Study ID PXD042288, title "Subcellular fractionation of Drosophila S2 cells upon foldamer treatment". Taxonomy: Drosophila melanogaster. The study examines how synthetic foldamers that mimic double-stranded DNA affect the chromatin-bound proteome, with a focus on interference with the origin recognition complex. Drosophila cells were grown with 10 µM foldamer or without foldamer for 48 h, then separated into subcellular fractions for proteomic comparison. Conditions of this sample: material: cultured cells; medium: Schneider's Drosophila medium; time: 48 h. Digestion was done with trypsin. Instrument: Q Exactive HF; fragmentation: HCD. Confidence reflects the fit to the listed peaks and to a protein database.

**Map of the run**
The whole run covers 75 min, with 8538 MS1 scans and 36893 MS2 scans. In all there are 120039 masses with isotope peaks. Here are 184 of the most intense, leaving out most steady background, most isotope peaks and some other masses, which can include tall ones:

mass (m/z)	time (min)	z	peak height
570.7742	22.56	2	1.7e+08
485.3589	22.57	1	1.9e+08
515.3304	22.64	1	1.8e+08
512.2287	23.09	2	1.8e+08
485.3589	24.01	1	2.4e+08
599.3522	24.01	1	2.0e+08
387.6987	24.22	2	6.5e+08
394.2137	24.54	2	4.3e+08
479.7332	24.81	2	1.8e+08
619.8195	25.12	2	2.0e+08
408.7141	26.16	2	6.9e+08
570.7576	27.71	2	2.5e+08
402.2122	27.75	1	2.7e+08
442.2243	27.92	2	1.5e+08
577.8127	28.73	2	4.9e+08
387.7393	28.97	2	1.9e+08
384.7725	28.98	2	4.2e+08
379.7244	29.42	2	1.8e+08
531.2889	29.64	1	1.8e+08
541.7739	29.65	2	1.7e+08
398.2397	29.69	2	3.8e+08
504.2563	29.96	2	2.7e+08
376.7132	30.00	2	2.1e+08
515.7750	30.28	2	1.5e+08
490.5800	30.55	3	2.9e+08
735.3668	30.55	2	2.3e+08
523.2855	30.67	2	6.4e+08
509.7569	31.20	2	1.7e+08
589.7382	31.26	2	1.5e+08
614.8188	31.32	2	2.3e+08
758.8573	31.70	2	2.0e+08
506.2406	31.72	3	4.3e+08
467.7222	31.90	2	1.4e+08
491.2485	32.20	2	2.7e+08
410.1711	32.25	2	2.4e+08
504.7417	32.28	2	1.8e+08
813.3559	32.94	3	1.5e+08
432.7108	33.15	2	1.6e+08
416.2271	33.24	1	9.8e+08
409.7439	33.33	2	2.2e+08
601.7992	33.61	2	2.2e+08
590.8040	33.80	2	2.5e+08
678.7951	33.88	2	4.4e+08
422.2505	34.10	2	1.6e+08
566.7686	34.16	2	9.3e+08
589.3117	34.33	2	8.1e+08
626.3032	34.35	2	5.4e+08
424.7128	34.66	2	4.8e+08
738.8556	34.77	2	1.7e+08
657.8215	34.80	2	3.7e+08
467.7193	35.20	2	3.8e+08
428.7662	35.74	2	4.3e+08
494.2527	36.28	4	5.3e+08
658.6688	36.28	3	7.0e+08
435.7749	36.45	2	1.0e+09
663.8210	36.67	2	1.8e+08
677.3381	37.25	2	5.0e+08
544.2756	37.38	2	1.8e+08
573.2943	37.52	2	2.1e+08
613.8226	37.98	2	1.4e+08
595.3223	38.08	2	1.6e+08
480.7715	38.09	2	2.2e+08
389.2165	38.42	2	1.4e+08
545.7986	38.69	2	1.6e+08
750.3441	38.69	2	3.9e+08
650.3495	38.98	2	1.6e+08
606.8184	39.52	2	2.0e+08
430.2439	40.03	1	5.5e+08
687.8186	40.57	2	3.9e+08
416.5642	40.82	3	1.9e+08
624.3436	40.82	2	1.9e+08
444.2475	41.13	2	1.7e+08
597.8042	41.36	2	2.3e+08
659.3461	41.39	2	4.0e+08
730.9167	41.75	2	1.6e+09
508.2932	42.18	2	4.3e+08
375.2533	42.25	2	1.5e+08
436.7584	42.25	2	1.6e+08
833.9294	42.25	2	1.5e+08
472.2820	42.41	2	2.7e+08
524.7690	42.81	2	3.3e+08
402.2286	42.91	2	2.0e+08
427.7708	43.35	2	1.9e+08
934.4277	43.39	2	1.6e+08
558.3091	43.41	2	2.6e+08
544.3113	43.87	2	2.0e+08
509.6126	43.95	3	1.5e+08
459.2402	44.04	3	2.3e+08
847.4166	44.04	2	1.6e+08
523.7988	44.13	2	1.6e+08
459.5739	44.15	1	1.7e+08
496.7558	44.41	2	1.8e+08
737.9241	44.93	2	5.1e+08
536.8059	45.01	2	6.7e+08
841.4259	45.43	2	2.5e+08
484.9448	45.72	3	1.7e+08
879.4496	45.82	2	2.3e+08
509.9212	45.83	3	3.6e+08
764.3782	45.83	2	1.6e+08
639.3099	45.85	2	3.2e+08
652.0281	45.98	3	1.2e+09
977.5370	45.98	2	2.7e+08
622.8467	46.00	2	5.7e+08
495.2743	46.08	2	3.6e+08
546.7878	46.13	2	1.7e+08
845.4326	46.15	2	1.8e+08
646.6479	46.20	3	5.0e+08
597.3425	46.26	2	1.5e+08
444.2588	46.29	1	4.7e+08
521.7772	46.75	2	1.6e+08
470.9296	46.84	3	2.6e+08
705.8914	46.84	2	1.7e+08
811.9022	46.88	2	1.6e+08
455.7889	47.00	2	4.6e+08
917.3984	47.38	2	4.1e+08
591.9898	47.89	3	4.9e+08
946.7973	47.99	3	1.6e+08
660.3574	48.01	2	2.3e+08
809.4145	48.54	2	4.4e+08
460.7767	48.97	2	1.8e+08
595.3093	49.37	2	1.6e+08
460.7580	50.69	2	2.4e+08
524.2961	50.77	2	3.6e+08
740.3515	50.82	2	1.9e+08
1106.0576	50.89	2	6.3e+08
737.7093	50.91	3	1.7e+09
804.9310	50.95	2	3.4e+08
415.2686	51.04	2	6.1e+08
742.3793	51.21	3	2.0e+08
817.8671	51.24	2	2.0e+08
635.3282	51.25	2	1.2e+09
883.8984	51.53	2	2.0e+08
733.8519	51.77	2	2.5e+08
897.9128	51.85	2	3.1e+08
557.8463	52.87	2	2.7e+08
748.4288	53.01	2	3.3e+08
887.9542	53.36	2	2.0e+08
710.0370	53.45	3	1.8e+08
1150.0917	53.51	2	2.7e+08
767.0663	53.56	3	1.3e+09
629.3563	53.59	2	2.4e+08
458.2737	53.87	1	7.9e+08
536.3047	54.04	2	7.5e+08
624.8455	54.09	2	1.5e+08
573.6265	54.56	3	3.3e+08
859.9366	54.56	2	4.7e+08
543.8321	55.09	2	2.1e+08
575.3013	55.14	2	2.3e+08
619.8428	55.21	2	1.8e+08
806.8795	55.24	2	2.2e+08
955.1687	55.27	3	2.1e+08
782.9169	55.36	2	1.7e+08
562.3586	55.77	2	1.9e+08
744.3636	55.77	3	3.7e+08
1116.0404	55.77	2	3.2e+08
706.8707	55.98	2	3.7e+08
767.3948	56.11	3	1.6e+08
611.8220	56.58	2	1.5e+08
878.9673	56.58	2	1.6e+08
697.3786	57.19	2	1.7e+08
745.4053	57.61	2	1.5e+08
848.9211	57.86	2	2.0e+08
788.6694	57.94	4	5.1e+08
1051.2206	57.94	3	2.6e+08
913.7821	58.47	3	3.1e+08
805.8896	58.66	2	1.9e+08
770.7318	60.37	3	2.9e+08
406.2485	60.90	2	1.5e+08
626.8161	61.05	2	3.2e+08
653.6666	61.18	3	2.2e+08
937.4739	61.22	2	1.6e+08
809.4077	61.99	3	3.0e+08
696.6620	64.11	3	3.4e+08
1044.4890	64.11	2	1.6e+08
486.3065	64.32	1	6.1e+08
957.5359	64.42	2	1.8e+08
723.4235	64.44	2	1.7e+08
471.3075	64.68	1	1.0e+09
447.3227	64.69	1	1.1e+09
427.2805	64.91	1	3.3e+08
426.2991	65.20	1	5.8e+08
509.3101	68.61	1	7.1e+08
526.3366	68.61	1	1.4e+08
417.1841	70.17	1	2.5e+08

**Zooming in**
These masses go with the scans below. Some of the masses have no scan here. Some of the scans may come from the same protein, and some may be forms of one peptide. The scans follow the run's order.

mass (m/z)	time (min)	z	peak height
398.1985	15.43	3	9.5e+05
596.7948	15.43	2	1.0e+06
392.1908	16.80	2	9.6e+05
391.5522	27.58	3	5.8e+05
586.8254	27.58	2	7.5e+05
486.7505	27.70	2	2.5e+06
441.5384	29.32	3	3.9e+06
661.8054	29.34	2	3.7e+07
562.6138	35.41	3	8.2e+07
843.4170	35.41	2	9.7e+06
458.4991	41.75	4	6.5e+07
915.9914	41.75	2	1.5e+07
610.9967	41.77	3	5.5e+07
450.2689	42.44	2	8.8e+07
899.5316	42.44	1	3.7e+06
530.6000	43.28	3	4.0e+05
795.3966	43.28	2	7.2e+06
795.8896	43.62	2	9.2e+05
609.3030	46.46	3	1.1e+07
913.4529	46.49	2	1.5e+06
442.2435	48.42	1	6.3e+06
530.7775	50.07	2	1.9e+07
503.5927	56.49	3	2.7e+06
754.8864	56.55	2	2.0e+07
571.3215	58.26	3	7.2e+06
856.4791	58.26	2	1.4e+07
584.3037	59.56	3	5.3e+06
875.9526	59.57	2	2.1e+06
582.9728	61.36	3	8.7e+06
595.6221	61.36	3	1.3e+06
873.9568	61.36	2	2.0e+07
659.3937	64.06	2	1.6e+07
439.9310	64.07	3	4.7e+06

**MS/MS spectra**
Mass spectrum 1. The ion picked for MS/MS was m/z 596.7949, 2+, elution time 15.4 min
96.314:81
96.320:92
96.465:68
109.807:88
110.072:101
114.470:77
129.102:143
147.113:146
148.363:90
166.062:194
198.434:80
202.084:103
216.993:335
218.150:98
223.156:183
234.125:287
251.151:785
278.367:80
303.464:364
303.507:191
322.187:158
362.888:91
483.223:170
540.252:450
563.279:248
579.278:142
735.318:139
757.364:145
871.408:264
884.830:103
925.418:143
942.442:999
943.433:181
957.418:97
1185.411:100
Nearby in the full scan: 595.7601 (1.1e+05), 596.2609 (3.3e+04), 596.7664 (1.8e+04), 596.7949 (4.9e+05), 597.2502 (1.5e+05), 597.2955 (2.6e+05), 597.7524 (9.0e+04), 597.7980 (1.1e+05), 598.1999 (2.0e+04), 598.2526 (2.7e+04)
Interpretation: LHANGHSNGSAK, near certain
From: Inositol-3-phosphate synthase (Inos, O97477)
Peaks accounted for: 942.442 = y10, 251.151 = b2, 540.252 = y11++, 871.408 = y9, 563.279 = y6, 223.156 = a2, 322.187 = b3, 147.113 = y1, 757.364 = y8, 129.102 = y1-H2O, 925.418 = y10-NH3, 202.084 = internal-SN, 110.072 = imm. H, 218.150 = y2

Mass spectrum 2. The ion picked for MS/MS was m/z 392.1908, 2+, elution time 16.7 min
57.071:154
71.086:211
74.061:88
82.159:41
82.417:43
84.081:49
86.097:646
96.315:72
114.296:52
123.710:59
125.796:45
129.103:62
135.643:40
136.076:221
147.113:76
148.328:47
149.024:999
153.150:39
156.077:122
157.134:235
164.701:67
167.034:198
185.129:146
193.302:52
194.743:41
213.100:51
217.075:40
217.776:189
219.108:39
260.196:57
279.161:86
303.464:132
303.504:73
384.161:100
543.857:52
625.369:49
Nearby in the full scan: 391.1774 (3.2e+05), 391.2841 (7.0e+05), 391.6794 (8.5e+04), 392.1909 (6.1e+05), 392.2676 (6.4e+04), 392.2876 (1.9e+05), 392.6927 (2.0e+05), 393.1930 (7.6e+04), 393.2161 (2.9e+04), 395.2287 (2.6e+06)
Interpretation: LATNGNGH, likely
From: Inositol-3-phosphate synthase (Inos, O97477), if the peptide is right
Peaks accounted for: 86.097 = imm. L/I, 157.134 = a2, 185.129 = b2, 156.077 = y1, 384.161 = y4, 74.061 = imm. T, 213.100 = y2

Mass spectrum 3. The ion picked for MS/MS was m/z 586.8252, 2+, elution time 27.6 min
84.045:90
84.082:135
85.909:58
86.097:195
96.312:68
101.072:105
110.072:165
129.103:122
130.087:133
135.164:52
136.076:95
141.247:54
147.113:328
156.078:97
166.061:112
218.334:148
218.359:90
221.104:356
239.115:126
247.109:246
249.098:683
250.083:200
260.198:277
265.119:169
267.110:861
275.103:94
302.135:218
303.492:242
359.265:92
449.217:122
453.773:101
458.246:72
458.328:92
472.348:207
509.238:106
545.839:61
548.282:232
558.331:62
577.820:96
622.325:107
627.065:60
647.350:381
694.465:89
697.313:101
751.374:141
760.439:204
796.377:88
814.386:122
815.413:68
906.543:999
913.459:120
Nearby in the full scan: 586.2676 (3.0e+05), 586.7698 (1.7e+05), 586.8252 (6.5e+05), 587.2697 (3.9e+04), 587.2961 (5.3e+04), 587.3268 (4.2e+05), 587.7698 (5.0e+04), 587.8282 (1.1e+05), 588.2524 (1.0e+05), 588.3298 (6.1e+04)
Interpretation: EHPDHVVVIK, near certain
From: Inositol-3-phosphate synthase (Inos, O97477)
Peaks accounted for: 906.543 = y8, 267.110 = b2, 249.098 = b2-H2O, 647.350 = internal-PDHVVV, 147.113 = y1, 260.198 = y2, 548.282 = internal-PDHVV, 86.097 = imm. L/I, 110.072 = imm. H, 84.082 = imm. K-NH3, 130.087 = y1-NH3, 239.115 = a2, 449.217 = internal-PDHV, 814.386 = b7, 129.103 = y1-H2O, 913.459 = b8, 453.773 = y8++, 697.313 = b6-H2O, 577.820 = precursor-H2O++, 458.328 = y4, 359.265 = y3, 84.045 = imm. E-H2O, 694.465 = y6, 796.377 = b7-H2O

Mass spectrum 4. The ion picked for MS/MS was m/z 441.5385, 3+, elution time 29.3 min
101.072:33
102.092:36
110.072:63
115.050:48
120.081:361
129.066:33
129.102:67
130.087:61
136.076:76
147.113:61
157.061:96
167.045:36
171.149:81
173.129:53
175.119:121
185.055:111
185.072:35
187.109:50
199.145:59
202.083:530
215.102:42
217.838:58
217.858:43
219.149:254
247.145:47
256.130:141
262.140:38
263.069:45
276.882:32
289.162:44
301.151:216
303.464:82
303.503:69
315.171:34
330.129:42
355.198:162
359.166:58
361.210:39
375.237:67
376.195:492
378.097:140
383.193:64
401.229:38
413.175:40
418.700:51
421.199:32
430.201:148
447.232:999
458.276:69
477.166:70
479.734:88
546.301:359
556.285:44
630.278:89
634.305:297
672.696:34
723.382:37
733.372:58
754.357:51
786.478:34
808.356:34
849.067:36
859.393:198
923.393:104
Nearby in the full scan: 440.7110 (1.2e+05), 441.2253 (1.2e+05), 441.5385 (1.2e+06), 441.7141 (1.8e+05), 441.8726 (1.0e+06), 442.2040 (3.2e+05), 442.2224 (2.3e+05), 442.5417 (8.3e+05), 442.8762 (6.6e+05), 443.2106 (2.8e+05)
Interpretation: SNVVDDM(ox)VASNR, near certain
From: Inositol-3-phosphate synthase (Inos, O97477)
Peaks accounted for: 447.232 = y4, 202.083 = b2, 376.195 = y3, 546.301 = y5, 301.151 = b3, 859.393 = y8-CH4SO, 430.201 = y4-NH3, 378.097 = internal-DDM(ox), 175.119 = y1, 185.055 = b2-NH3, 923.393 = y8, 630.278 = b6, 171.149 = internal-VV-CO, 477.166 = internal-VDDM(ox), 383.193 = b4-NH3, 199.145 = internal-VV, 359.166 = y3-NH3, 187.109 = internal-VD-CO, 263.069 = internal-DM(ox), 289.162 = y2, 215.102 = internal-VD, 330.129 = internal-VDD

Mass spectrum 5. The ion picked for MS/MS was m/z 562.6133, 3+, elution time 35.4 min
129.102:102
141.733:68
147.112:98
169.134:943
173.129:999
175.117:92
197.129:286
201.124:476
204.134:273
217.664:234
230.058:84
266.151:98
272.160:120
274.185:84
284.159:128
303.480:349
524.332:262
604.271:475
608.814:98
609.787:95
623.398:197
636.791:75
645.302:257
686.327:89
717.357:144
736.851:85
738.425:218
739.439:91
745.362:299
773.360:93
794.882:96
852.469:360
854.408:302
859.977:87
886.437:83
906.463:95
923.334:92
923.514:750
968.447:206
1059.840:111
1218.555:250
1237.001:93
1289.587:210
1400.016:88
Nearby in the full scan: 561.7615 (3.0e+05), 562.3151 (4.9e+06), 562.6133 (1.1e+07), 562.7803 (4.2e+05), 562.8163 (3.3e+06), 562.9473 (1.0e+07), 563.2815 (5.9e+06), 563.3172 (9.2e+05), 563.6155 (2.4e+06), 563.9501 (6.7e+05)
Interpretation: PVSIASYNHLGNNDGK, near certain
From: Inositol-3-phosphate synthase (Inos, O97477)
Peaks accounted for: 173.129 = internal-SI-CO, 169.134 = a2, 201.124 = internal-SI, 604.271 = y6, 854.408 = y8, 745.362 = y14++, 197.129 = b2, 204.134 = y2, 645.302 = y12++, 1218.555 = y11, 1289.587 = y12, 968.447 = y9, 717.357 = y7, 284.159 = b3, 272.160 = internal-SIA, 129.102 = y1-H2O, 147.112 = y1, 266.151 = b3-H2O, 794.882 = y15++, 609.787 = y11++, 736.851 = y14-NH3++, 636.791 = y12-NH3++

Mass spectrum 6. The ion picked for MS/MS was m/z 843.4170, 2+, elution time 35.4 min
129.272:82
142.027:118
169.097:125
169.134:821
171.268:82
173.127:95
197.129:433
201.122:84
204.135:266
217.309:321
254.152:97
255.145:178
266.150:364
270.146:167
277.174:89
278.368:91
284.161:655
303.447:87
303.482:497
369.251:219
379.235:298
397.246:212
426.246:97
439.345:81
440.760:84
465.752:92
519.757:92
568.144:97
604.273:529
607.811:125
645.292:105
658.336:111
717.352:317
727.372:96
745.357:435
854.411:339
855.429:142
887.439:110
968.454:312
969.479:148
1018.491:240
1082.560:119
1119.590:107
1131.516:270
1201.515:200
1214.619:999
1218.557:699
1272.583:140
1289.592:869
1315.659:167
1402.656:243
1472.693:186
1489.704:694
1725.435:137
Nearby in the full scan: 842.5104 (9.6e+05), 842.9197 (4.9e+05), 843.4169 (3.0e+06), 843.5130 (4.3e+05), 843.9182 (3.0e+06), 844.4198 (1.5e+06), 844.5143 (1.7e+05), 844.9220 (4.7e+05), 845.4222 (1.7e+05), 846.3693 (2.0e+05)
Same neutral mass as scan 5, in a different charge state and at about the same time. Recurring here: that scan's y6, y7, y8, y9, y11, y12, y12++ and y14++.
Interpretation: PVSIASYNHLGNNDGK, near certain
From: Inositol-3-phosphate synthase (Inos, O97477)
Peaks accounted for: 1289.592 = y12, 169.134 = a2, 1218.557 = y11, 1489.704 = y14, 284.161 = b3, 604.273 = y6, 745.357 = y14++, 197.129 = b2, 266.150 = b3-H2O, 854.411 = y8, 717.352 = y7, 968.454 = y9, 379.235 = b4-H2O, 1131.516 = y10, 204.135 = y2, 1402.656 = y13, 369.251 = a4, 397.246 = b4, 1201.515 = y11-NH3, 1472.693 = y14-NH3, 969.479 = b9, 1082.560 = b10, 645.292 = y12++, 173.127 = internal-SI-CO, 201.122 = internal-SI

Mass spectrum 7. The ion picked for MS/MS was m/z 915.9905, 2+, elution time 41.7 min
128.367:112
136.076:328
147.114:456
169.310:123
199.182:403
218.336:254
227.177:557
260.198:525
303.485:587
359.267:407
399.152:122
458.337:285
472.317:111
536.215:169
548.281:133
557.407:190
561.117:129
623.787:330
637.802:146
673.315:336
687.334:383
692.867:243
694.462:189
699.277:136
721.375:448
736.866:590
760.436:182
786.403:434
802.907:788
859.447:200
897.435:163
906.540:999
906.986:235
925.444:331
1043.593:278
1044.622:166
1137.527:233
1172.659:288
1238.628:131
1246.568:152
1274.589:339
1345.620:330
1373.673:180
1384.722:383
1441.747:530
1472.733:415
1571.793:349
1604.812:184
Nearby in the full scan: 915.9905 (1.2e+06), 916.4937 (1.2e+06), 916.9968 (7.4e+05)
Against scan 3, this peptide measures about 658.33 Da heavier. Recurring here: that scan's y1, y2, y3, y4, y6 and y8. Moved by the same mass: scan 3's b2 to 925.444 (b8 here), b7 to 1472.733 (b13 here), b8 to 1571.793 (b14 here).
Interpretation: LLYGPDEHPDHVVVIK, near certain
From: Inositol-3-phosphate synthase (Inos, O97477)
Peaks accounted for: 906.540 = y8, 802.907 = y14++, 736.866 = b13++, 227.177 = b2, 1441.747 = y13, 260.198 = y2, 147.114 = y1, 721.375 = y13++, 786.403 = b14++, 1472.733 = b13, 359.267 = y3, 199.182 = a2, 687.334 = b12++, 1384.722 = y12, 1571.793 = b14, 1274.589 = b11, 925.444 = b8, 136.076 = imm. Y, 1172.659 = y10, 458.337 = y4, 1043.593 = y9, 692.867 = y12++, 906.986 = precursor-H2O++, 1137.527 = b10, 859.447 = y15++, 557.407 = y5, 694.462 = y6, 1604.812 = y14, 1373.673 = b12, 637.802 = b11++, 548.281 = internal-PDHVV, 399.152 = internal-GPDE

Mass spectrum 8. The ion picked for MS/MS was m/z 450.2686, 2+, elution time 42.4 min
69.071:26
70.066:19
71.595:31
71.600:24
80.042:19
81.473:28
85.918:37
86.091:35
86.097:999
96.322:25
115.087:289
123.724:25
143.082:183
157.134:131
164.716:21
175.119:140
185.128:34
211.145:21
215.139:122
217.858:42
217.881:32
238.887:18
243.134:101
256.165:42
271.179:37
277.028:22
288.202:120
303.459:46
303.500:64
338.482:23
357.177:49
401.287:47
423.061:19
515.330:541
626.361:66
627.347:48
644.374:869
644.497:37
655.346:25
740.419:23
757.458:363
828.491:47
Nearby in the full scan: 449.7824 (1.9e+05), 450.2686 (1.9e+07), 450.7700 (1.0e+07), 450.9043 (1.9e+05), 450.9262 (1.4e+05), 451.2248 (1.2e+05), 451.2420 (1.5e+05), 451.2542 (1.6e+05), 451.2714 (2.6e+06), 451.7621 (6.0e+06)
Interpretation: AAIENILR, near certain
From: Inositol-3-phosphate synthase (Inos, O97477)
Peaks accounted for: 86.097 = imm. L/I, 644.374 = y5, 515.330 = y4, 757.458 = y6, 115.087 = a2, 143.082 = b2, 175.119 = y1, 157.134 = internal-AI-CO, 215.139 = internal-IE-CO, 288.202 = y2, 243.134 = internal-IE, 626.361 = y5-H2O, 357.177 = internal-IEN, 627.347 = y5-NH3, 828.491 = y7, 401.287 = y3, 256.165 = b3, 271.179 = y2-NH3, 185.128 = internal-AI

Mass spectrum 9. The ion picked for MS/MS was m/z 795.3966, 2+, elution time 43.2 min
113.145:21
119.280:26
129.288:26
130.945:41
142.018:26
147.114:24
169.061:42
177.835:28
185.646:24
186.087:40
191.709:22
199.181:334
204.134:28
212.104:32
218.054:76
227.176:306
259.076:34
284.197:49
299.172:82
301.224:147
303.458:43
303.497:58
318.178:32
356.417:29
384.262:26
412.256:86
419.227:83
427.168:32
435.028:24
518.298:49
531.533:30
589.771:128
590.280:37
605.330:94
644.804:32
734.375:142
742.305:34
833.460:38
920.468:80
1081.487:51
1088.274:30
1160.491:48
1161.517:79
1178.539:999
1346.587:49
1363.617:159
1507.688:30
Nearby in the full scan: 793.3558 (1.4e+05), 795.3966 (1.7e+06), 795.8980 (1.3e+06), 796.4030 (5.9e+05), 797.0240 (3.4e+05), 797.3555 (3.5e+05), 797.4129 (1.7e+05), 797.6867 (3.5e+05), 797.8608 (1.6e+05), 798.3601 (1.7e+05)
Interpretation: ILGQPC[+58.0055]SVESVTNGK, very likely
From: Inositol-3-phosphate synthase (Inos, O97477)
Peaks accounted for: 1178.539 = y11, 199.181 = a2, 227.176 = b2, 1363.617 = y13, 734.375 = y7, 589.771 = y11++, 605.330 = y6, 412.256 = b4, 419.227 = y4, 299.172 = internal-LGQ, 920.468 = y9, 1161.517 = y11-NH3, 1081.487 = y10, 1346.587 = y13-NH3, 518.298 = y5, 284.197 = b3, 186.087 = internal-GQ, 259.076 = internal-PC[+58.0055], 644.804 = y12-H2O++, 318.178 = y3, 204.134 = y2, 384.262 = a4, 147.114 = y1

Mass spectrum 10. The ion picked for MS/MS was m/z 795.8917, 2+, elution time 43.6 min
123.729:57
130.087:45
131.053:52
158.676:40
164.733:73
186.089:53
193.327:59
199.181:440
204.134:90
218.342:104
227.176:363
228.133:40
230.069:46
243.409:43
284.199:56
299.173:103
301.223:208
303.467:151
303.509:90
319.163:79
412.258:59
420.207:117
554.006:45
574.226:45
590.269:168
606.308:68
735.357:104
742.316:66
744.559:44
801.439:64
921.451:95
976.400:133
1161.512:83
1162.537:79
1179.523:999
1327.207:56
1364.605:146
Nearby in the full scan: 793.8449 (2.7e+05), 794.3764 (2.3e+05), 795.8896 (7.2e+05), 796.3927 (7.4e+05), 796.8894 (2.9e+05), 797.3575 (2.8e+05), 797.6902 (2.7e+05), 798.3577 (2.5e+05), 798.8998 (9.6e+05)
Relative to scan 9, this peptide measures about 0.99 Da heavier. Shared peaks include that scan's b2, b3, b4 and y2. Shifted by that mass: scan 9's y3 to 319.163, y4 to 420.207, y6 to 606.308, y7 to 735.357, y9 to 921.451.
Interpretation: ILGQPC[+58.0055]SVESVTN[+0.9840]GK, very likely
From: Inositol-3-phosphate synthase (Inos, O97477)
Peaks accounted for: 1179.523 = y11, 199.181 = a2, 227.176 = b2, 590.269 = y11++, 1364.605 = y13, 420.207 = y4, 735.357 = y7, 299.173 = internal-LGQ, 921.451 = y9, 204.134 = y2, 1161.512 = y11-H2O, 319.163 = y3, 606.308 = y6, 412.258 = b4, 284.199 = b3, 186.089 = internal-GQ, 130.087 = y1-NH3

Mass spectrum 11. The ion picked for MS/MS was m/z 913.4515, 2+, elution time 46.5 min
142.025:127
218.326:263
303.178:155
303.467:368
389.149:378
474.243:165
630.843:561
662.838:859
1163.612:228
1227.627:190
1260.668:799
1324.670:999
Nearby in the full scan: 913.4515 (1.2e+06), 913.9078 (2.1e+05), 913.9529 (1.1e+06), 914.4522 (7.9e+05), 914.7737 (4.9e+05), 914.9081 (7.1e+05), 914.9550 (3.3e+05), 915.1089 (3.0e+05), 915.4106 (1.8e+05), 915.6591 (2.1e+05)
Interpretation: GC[+58.0055]IGLPPISHM[+15.9949]TLEQR, very likely
From: Inositol-3-phosphate synthase (Inos, O97477)
Peaks accounted for: 1324.670 = y11, 662.838 = y11++, 1260.668 = y11-CH4SO, 630.843 = y11-CH4SO++, 389.149 = b4, 1163.612 = y10-CH4SO, 1227.627 = y10, 303.178 = y2

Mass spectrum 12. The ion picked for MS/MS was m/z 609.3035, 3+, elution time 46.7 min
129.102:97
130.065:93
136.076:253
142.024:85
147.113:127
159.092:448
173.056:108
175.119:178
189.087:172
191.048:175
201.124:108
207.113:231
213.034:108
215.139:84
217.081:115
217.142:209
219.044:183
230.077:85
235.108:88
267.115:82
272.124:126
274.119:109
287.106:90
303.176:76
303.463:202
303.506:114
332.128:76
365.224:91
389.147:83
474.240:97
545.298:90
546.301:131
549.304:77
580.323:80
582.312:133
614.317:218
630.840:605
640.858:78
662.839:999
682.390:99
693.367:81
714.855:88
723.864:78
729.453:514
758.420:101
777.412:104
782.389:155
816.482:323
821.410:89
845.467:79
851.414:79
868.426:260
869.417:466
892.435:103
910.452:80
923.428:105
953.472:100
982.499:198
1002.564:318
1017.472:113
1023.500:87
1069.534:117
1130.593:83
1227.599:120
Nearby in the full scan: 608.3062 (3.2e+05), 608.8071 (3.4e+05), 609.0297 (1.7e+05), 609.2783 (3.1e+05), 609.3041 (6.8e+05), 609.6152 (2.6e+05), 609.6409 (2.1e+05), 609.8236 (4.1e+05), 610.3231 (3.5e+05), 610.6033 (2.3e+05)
Same neutral mass as scan 11, in a different charge state and at about the same time. The peaks in common include that scan's b4, y2 and y11++.
Interpretation: GC[+58.0055]IGLPPISHM[+15.9949]TLEQR, very likely
From: Inositol-3-phosphate synthase (Inos, O97477)
Peaks accounted for: 662.839 = y11++, 630.840 = y11-CH4SO++, 614.317 = y10++, 219.044 = b2, 175.119 = y1, 191.048 = a2, 582.312 = y10-CH4SO++, 1227.599 = y10, 1017.472 = y8, 953.472 = y8-CH4SO, 545.298 = y4, 389.147 = b4, 332.128 = b3, 303.176 = y2

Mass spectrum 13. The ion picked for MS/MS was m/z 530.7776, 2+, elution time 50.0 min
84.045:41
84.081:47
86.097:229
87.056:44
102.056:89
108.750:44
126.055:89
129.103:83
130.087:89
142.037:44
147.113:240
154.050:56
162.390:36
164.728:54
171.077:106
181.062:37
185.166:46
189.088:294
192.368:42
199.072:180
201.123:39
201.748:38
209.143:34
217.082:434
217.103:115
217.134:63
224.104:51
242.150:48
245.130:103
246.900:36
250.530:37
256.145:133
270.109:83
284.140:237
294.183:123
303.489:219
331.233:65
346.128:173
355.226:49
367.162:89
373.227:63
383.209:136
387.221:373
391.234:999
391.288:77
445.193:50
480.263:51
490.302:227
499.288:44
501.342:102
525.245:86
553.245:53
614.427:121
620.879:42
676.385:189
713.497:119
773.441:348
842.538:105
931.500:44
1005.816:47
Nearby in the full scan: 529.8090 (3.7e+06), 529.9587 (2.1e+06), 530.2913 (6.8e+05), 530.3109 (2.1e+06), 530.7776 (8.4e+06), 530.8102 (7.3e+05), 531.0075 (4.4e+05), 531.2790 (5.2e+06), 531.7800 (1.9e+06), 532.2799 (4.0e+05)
Interpretation: ESAPWVPFK, near certain
From: Inositol-3-phosphate synthase (Inos, O97477)
Peaks accounted for: 391.234 = y3, 217.082 = b2, 387.221 = y6++, 773.441 = y6, 189.088 = a2, 147.113 = y1, 284.140 = internal-PW, 490.302 = y4, 676.385 = y5, 199.072 = b2-H2O, 383.209 = internal-PWV, 256.145 = internal-PW-CO, 294.183 = y2, 245.130 = internal-PF, 102.056 = a1, 130.087 = y1-NH3, 367.162 = b4-H2O, 129.103 = y1-H2O, 270.109 = b3-H2O, 373.227 = y3-H2O, 217.134 = internal-PF-CO, 553.245 = b5-H2O, 480.263 = internal-PWVP, 84.081 = imm. K-NH3, 931.500 = y8, 84.045 = imm. E-H2O

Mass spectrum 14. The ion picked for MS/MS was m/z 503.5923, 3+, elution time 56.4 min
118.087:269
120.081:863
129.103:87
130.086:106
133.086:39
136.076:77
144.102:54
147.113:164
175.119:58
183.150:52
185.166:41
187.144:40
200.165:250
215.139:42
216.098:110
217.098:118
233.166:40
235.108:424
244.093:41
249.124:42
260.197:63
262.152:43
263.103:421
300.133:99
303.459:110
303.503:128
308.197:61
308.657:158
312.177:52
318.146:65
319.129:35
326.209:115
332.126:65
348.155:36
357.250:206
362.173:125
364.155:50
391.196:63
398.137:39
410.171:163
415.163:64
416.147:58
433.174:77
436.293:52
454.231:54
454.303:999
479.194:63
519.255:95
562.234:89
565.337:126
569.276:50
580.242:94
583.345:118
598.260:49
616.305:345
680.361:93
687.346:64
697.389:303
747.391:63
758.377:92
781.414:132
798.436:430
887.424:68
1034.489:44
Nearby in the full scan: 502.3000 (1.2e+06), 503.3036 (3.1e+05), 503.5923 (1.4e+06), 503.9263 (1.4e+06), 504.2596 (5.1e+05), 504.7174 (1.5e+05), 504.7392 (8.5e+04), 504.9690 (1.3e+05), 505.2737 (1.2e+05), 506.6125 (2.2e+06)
Interpretation: FDFSTITNEPPLK, near certain
From: Inositol-3-phosphate synthase (Inos, O97477)
Peaks accounted for: 454.303 = y4, 120.081 = imm. F, 798.436 = y7, 235.108 = a2, 263.103 = b2, 697.389 = y6, 357.250 = y3, 147.113 = y1, 410.171 = b3, 781.414 = y7-NH3, 565.337 = y5-H2O, 583.345 = y5, 216.098 = internal-TN, 130.086 = y1-NH3, 580.242 = b5-H2O, 680.361 = y6-NH3, 129.103 = y1-H2O, 260.197 = y2, 479.194 = b4-H2O, 308.197 = internal-PPL, 436.293 = y4-H2O, 215.139 = internal-TI, 244.093 = internal-NE, 187.144 = internal-TI-CO

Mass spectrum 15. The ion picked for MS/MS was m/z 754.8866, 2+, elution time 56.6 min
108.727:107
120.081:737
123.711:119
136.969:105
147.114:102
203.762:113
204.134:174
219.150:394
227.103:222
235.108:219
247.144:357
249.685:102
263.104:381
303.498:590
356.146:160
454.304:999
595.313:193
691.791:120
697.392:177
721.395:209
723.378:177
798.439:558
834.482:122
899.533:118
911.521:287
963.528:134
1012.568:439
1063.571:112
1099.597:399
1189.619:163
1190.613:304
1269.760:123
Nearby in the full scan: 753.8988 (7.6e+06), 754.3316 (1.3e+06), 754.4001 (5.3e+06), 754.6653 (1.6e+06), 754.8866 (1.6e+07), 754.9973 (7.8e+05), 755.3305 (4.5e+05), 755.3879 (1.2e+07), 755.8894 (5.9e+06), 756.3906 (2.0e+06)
The same neutral mass as scan 14, in a different charge state and at about the same time. The peaks in common include that scan's b2, y1, y4, y6 and y7.
Interpretation: FDFSTITNEPPLK, near certain
From: Inositol-3-phosphate synthase (Inos, O97477)
Peaks accounted for: 454.304 = y4, 120.081 = imm. F, 798.439 = y7, 1012.568 = y9, 1099.597 = y10, 263.104 = b2, 911.521 = y8, 227.103 = internal-EP, 235.108 = a2, 697.392 = y6, 147.114 = y1
Probable co-eluting peptide: VFAPEEISAM(ox)VLGK, 2+, precursor 753.90. Ions: 204.134 = y2, 247.144 = b2, 721.395 = y7, 834.482 = y8, 963.528 = y9, 1189.619 = y11

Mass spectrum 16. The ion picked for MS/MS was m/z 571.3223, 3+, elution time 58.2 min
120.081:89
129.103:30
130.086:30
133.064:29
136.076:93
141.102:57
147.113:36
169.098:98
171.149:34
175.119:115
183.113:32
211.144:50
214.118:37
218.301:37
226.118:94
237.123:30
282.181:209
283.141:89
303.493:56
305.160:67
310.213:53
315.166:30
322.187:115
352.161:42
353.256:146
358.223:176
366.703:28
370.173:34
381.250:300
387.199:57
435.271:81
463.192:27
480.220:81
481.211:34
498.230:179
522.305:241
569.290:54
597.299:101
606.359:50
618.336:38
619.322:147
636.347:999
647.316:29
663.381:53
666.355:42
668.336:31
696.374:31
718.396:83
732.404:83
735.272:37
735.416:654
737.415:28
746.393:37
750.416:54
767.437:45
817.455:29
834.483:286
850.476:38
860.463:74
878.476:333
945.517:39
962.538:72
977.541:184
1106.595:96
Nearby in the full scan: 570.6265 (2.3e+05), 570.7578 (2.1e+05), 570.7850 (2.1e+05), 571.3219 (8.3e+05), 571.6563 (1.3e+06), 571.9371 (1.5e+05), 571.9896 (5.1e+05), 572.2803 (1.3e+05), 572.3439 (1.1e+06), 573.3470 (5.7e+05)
Interpretation: APLVPQGSQVVNSLFR, near certain
From: Inositol-3-phosphate synthase (Inos, O97477)
Peaks accounted for: 636.347 = y5, 735.416 = y6, 878.476 = b9, 381.250 = b4, 834.483 = y7, 522.305 = y4, 282.181 = b3, 977.541 = b10, 498.230 = internal-PQGSQ, 619.322 = y5-NH3, 353.256 = a4, 322.187 = y2, 175.119 = y1, 597.299 = internal-PQGSQV, 169.098 = b2, 1106.595 = y10, 226.118 = internal-PQ, 120.081 = imm. F, 283.141 = internal-PQG, 732.404 = b8-H2O, 718.396 = y6-NH3, 435.271 = y3, 860.463 = b9-H2O, 962.538 = y8, 305.160 = y2-NH3, 141.102 = a2, 750.416 = b8, 310.213 = internal-PLV, 663.381 = b7, 606.359 = b6, 211.144 = internal-PL, 666.355 = y12++, 945.517 = y8-NH3, 850.476 = a9, 618.336 = y5-H2O, 214.118 = internal-VN, 370.173 = internal-PQGS, 315.166 = internal-SQV, 817.455 = y7-NH3

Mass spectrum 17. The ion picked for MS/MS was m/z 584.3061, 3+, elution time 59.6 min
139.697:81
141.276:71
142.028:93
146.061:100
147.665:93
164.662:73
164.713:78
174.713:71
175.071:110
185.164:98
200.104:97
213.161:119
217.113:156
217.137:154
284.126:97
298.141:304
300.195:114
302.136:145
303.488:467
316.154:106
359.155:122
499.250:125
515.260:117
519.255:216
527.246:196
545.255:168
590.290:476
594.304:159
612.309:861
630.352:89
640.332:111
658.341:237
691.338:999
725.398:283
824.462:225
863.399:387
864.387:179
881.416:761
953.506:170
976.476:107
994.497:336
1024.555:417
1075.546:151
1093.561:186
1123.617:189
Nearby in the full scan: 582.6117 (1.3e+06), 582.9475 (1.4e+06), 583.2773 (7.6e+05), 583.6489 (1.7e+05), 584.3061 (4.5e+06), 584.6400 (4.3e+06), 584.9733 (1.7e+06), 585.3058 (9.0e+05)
Interpretation: SGVDSVIVLW(kyn)TANTER, very likely
From: Inositol-3-phosphate synthase (Inos, O97477)
Peaks accounted for: 691.338 = y6, 881.416 = y7, 590.290 = y5, 863.399 = y7-H2O, 994.497 = y8, 658.341 = b7, 519.255 = y4, 527.246 = b6-H2O, 1093.561 = y9, 864.387 = y7-NH3, 545.255 = b6, 1075.546 = y9-H2O, 302.136 = internal-VDS, 359.155 = b4, 213.161 = internal-VI, 640.332 = b7-H2O, 976.476 = y8-H2O, 185.164 = internal-VI-CO, 284.126 = internal-VDS-H2O

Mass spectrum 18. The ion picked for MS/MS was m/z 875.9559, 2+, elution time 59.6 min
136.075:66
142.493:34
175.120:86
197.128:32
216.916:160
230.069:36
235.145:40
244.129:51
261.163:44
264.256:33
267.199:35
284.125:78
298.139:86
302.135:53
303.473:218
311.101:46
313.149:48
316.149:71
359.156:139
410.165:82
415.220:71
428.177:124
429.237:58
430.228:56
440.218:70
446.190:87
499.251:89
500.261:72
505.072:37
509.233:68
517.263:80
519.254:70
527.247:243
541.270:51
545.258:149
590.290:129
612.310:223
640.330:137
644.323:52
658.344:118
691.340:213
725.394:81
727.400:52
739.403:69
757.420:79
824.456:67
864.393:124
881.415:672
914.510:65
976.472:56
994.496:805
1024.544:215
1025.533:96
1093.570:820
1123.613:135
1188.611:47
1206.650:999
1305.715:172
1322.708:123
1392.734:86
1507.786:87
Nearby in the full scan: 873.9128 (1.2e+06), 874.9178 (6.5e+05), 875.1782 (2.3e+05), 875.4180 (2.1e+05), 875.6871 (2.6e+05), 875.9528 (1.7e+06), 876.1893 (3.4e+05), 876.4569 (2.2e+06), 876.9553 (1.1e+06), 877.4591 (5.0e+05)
The same neutral mass as scan 17, in a different charge state and at about the same time. Recurring here: that scan's b6, b7, y4, y5, y6, y7, y8 and y9.
Interpretation: SGVDSVIVLW(kyn)TANTER, very likely
From: Inositol-3-phosphate synthase (Inos, O97477)
Peaks accounted for: 1206.650 = y10, 1093.570 = y9, 994.496 = y8, 881.415 = y7, 527.247 = b6-H2O, 691.340 = y6, 1305.715 = y11, 545.258 = b6, 359.156 = b4, 640.330 = b7-H2O, 590.290 = y5, 428.177 = b5-H2O, 864.393 = y7-NH3, 658.344 = b7, 446.190 = b5, 1507.786 = y13, 175.120 = y1, 1392.734 = y12, 517.263 = a6, 757.420 = b8, 284.125 = internal-VDS-H2O, 415.220 = internal-DSVI, 519.254 = y4, 739.403 = b8-H2O, 302.135 = internal-VDS, 244.129 = b3

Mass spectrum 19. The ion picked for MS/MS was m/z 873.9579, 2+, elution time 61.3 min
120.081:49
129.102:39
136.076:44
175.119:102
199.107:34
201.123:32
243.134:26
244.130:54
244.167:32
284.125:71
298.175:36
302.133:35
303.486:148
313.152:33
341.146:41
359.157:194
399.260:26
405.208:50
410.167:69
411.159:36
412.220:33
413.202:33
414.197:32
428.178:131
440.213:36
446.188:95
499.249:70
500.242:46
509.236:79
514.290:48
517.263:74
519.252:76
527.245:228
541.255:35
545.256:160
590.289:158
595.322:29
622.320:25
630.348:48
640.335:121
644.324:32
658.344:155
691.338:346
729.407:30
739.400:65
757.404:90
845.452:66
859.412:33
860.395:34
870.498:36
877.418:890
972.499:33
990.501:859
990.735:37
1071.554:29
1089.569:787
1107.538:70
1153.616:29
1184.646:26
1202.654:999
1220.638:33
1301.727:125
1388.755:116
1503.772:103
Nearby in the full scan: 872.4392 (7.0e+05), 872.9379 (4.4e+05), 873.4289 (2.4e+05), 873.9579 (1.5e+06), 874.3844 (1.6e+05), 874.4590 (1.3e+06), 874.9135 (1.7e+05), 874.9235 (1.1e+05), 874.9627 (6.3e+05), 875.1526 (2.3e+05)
Relative to scan 17, this peptide measures about 4.00 Da lighter. Recurring here: that scan's b4, b6, b7, y4, y5 and y6. Moved by the same mass: that scan's y7 to 877.418, y8 to 990.501, y9 to 1089.569.
Interpretation: SGVDSVIVLWTANTER, near certain
From: Inositol-3-phosphate synthase (Inos, O97477)
Peaks accounted for: 1202.654 = y10, 877.418 = y7, 990.501 = y8, 1089.569 = y9, 691.338 = y6, 527.245 = b6-H2O, 359.157 = b4, 545.256 = b6, 590.289 = y5, 658.344 = b7, 428.178 = b5-H2O, 1301.727 = y11, 640.335 = b7-H2O, 1388.755 = y12, 1503.772 = y13, 175.119 = y1, 446.188 = b5, 757.404 = b8, 519.252 = y4, 517.263 = a6, 284.125 = internal-VDS-H2O, 739.400 = b8-H2O, 244.130 = b3, 405.208 = y3, 630.348 = a7, 341.146 = b4-H2O, 870.498 = b9, 302.133 = internal-VDS, 860.395 = y7-NH3, 859.412 = y7-H2O, 972.499 = y8-H2O, 1071.554 = y9-H2O, 399.260 = internal-SVIV, 1184.646 = y10-H2O

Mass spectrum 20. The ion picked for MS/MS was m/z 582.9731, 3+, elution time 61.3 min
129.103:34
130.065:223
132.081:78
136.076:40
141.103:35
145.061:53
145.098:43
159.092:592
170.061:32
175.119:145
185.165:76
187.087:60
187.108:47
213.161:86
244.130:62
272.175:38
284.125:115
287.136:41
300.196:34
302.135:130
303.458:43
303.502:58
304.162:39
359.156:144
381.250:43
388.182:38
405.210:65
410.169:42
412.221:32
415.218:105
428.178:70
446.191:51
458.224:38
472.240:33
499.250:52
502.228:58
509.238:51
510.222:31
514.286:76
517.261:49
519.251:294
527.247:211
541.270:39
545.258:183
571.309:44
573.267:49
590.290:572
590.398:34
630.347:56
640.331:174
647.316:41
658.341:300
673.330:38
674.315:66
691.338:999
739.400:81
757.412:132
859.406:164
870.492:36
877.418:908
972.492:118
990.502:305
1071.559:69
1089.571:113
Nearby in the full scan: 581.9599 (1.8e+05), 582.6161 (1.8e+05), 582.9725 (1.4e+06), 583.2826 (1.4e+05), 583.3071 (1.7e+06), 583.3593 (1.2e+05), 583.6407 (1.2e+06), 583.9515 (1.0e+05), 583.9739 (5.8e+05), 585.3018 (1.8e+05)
Same neutral mass as scan 19, at another charge and at about the same time. Shared peaks include that scan's y1, y3, y4, y5, y6, y7, y8 and y9.
Interpretation: SGVDSVIVLWTANTER, near certain
From: Inositol-3-phosphate synthase (Inos, O97477)
Peaks accounted for: 691.338 = y6, 877.418 = y7, 159.092 = imm. W, 590.290 = y5, 990.502 = y8, 658.341 = b7, 519.251 = y4, 527.247 = b6-H2O, 545.258 = b6, 640.331 = b7-H2O, 859.406 = y7-H2O, 175.119 = y1, 359.156 = b4, 757.412 = b8, 302.135 = internal-VDS, 972.492 = y8-H2O, 284.125 = internal-VDS-H2O, 1089.571 = y9, 415.218 = internal-DSVI, 213.161 = internal-VI, 739.400 = b8-H2O, 185.165 = internal-VI-CO, 428.178 = b5-H2O, 1071.559 = y9-H2O, 674.315 = y6-NH3, 405.210 = y3, 244.130 = b3, 502.228 = y4-NH3, 630.347 = a7, 145.061 = b2, 446.191 = b5, 573.267 = y5-NH3, 517.261 = a6, 187.108 = internal-SV, 287.136 = y2-NH3, 304.162 = y2, 388.182 = y3-NH3, 673.330 = y6-H2O, 870.492 = b9

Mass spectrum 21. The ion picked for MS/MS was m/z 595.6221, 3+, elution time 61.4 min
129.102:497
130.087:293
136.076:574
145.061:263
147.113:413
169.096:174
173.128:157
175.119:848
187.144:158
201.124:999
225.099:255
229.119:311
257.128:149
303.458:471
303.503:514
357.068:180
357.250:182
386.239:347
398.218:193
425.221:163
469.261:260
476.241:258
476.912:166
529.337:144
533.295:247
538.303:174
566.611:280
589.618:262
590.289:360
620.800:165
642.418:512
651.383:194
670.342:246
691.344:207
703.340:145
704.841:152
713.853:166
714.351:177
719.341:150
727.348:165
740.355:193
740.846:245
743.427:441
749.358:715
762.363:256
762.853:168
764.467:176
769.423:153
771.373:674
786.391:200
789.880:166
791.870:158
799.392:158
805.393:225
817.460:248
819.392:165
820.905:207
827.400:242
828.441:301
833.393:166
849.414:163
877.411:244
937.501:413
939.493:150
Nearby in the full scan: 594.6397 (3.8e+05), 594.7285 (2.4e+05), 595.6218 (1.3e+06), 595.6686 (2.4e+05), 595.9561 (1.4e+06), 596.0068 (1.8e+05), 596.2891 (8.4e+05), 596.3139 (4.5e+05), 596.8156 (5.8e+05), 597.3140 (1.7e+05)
Interpretation: unknown

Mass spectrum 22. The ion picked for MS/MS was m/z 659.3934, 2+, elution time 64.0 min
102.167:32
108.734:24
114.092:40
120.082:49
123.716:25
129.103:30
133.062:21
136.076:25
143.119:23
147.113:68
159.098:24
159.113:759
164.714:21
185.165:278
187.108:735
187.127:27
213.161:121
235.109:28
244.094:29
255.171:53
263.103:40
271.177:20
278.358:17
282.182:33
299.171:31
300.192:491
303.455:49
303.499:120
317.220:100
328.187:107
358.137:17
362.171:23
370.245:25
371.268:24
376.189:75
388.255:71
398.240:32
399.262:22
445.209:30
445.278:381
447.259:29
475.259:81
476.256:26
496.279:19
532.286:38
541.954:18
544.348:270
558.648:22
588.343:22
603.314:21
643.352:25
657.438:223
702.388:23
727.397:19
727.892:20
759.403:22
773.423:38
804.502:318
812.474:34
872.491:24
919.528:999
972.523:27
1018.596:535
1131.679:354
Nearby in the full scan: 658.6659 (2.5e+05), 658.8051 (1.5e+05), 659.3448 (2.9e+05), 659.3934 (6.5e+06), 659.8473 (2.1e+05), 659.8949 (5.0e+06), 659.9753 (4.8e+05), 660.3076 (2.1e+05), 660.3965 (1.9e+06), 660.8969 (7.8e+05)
Interpretation: SVLVDFLVGAGIK, near certain
From: Inositol-3-phosphate synthase (Inos, O97477)
Peaks accounted for: 919.528 = y9, 159.113 = a2, 187.108 = b2, 1018.596 = y10, 300.192 = b3, 445.278 = y5, 1131.679 = y11, 804.502 = y8, 185.165 = internal-VL-CO, 544.348 = y6, 213.161 = internal-VL, 328.187 = internal-LVD, 317.220 = y3, 475.259 = internal-LVDF, 376.189 = internal-DFL, 388.255 = y4, 147.113 = y1, 120.082 = imm. F, 263.103 = internal-DF, 282.182 = b3-H2O, 299.171 = internal-GAGI, 129.103 = y1-H2O, 235.109 = internal-DF-CO, 370.245 = y4-H2O, 643.352 = b6-H2O, 371.268 = a4, 362.171 = internal-VDF, 399.262 = b4, 496.279 = b5-H2O

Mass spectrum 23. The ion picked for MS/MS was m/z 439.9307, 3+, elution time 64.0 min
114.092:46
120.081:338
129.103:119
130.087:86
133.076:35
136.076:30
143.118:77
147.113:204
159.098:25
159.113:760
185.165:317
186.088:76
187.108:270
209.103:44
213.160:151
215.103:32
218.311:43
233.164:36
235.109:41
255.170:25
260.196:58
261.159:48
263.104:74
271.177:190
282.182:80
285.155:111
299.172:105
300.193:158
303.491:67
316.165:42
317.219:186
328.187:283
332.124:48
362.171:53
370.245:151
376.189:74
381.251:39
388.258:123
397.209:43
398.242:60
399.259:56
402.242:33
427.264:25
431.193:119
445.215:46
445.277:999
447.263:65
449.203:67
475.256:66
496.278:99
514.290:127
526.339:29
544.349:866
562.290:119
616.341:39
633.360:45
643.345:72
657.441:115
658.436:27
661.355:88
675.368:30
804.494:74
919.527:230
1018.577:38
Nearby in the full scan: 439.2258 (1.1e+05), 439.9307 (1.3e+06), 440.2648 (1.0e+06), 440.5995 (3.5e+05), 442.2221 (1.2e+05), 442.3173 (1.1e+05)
The same neutral mass as scan 22, at another charge and at about the same time. Recurring here: scan 22's y1, y3, y4, y5, y6, y8, y9 and y10.
Interpretation: SVLVDFLVGAGIK, near certain
From: Inositol-3-phosphate synthase (Inos, O97477)
Peaks accounted for: 445.277 = y5, 544.349 = y6, 159.113 = y3++, 120.081 = imm. F, 185.165 = internal-VL-CO, 328.187 = internal-LVD, 187.108 = b2, 919.527 = y9, 147.113 = y1, 317.219 = y3, 300.193 = b3, 213.160 = internal-VL, 370.245 = y4-H2O, 514.290 = b5, 388.258 = y4, 129.103 = y1-H2O, 657.441 = y7, 285.155 = internal-VGAG, 299.172 = internal-GAGI, 496.278 = b5-H2O, 661.355 = b6, 130.087 = y1-NH3, 282.182 = b3-H2O, 186.088 = internal-GAG, 263.104 = internal-DF, 376.189 = internal-DFL, 804.494 = y8, 643.345 = b6-H2O, 475.256 = internal-LVDF, 260.196 = y2, 399.259 = b4, 362.171 = internal-VDF, 261.159 = internal-FL, 633.360 = a6, 235.109 = internal-DF-CO, 381.251 = b4-H2O, 1018.577 = y10, 233.164 = internal-FL-CO, 215.103 = internal-VD

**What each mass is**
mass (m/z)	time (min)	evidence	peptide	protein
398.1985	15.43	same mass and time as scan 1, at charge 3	LHANGHSNGSAK	Inos
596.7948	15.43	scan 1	LHANGHSNGSAK	Inos
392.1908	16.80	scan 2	LATNGNGH (uncertain)	Inos, if the peptide is right
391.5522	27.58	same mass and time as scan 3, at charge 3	EHPDHVVVIK	Inos
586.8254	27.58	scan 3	EHPDHVVVIK	Inos
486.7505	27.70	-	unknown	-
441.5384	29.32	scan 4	SNVVDDM(ox)VASNR	Inos
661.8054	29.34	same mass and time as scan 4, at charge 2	SNVVDDM(ox)VASNR	Inos
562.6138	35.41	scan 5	PVSIASYNHLGNNDGK	Inos
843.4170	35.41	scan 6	PVSIASYNHLGNNDGK	Inos
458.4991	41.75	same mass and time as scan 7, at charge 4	LLYGPDEHPDHVVVIK	Inos
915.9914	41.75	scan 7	LLYGPDEHPDHVVVIK	Inos
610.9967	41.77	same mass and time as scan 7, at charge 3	LLYGPDEHPDHVVVIK	Inos
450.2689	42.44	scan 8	AAIENILR	Inos
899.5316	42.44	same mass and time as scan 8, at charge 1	AAIENILR	Inos
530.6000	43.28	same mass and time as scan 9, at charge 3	ILGQPC[+58.0055]SVESVTNGK	Inos
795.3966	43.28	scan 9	ILGQPC[+58.0055]SVESVTNGK	Inos
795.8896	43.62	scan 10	ILGQPC[+58.0055]SVESVTN[+0.9840]GK	Inos
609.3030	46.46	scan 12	GC[+58.0055]IGLPPISHM[+15.9949]TLEQR	Inos
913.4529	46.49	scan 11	GC[+58.0055]IGLPPISHM[+15.9949]TLEQR	Inos
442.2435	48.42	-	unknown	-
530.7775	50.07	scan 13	ESAPWVPFK	Inos
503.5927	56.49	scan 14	FDFSTITNEPPLK	Inos
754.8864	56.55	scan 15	FDFSTITNEPPLK	Inos
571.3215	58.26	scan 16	APLVPQGSQVVNSLFR	Inos
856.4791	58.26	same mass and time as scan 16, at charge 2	APLVPQGSQVVNSLFR	Inos
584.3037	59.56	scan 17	SGVDSVIVLW(kyn)TANTER	Inos
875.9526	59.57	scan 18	SGVDSVIVLW(kyn)TANTER	Inos
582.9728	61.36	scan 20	SGVDSVIVLWTANTER	Inos
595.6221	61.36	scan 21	unknown	-
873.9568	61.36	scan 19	SGVDSVIVLWTANTER	Inos
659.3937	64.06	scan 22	SVLVDFLVGAGIK	Inos
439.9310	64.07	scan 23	SVLVDFLVGAGIK	Inos

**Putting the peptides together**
- Scans 1, 3, 4, 5, 6, 7, 8, 9, 10, 11, 12, 13, 14, 15, 16, 17, 18, 19, 20, 22 and 23: 13 peptides of Inositol-3-phosphate synthase (Inos, O97477). These scans cover residues 221-236, 317-345, 361-388, 452-460, 472-487, 490-526, 530-544 and 546-557 of its 565 residues. Scan 2 may belong here too.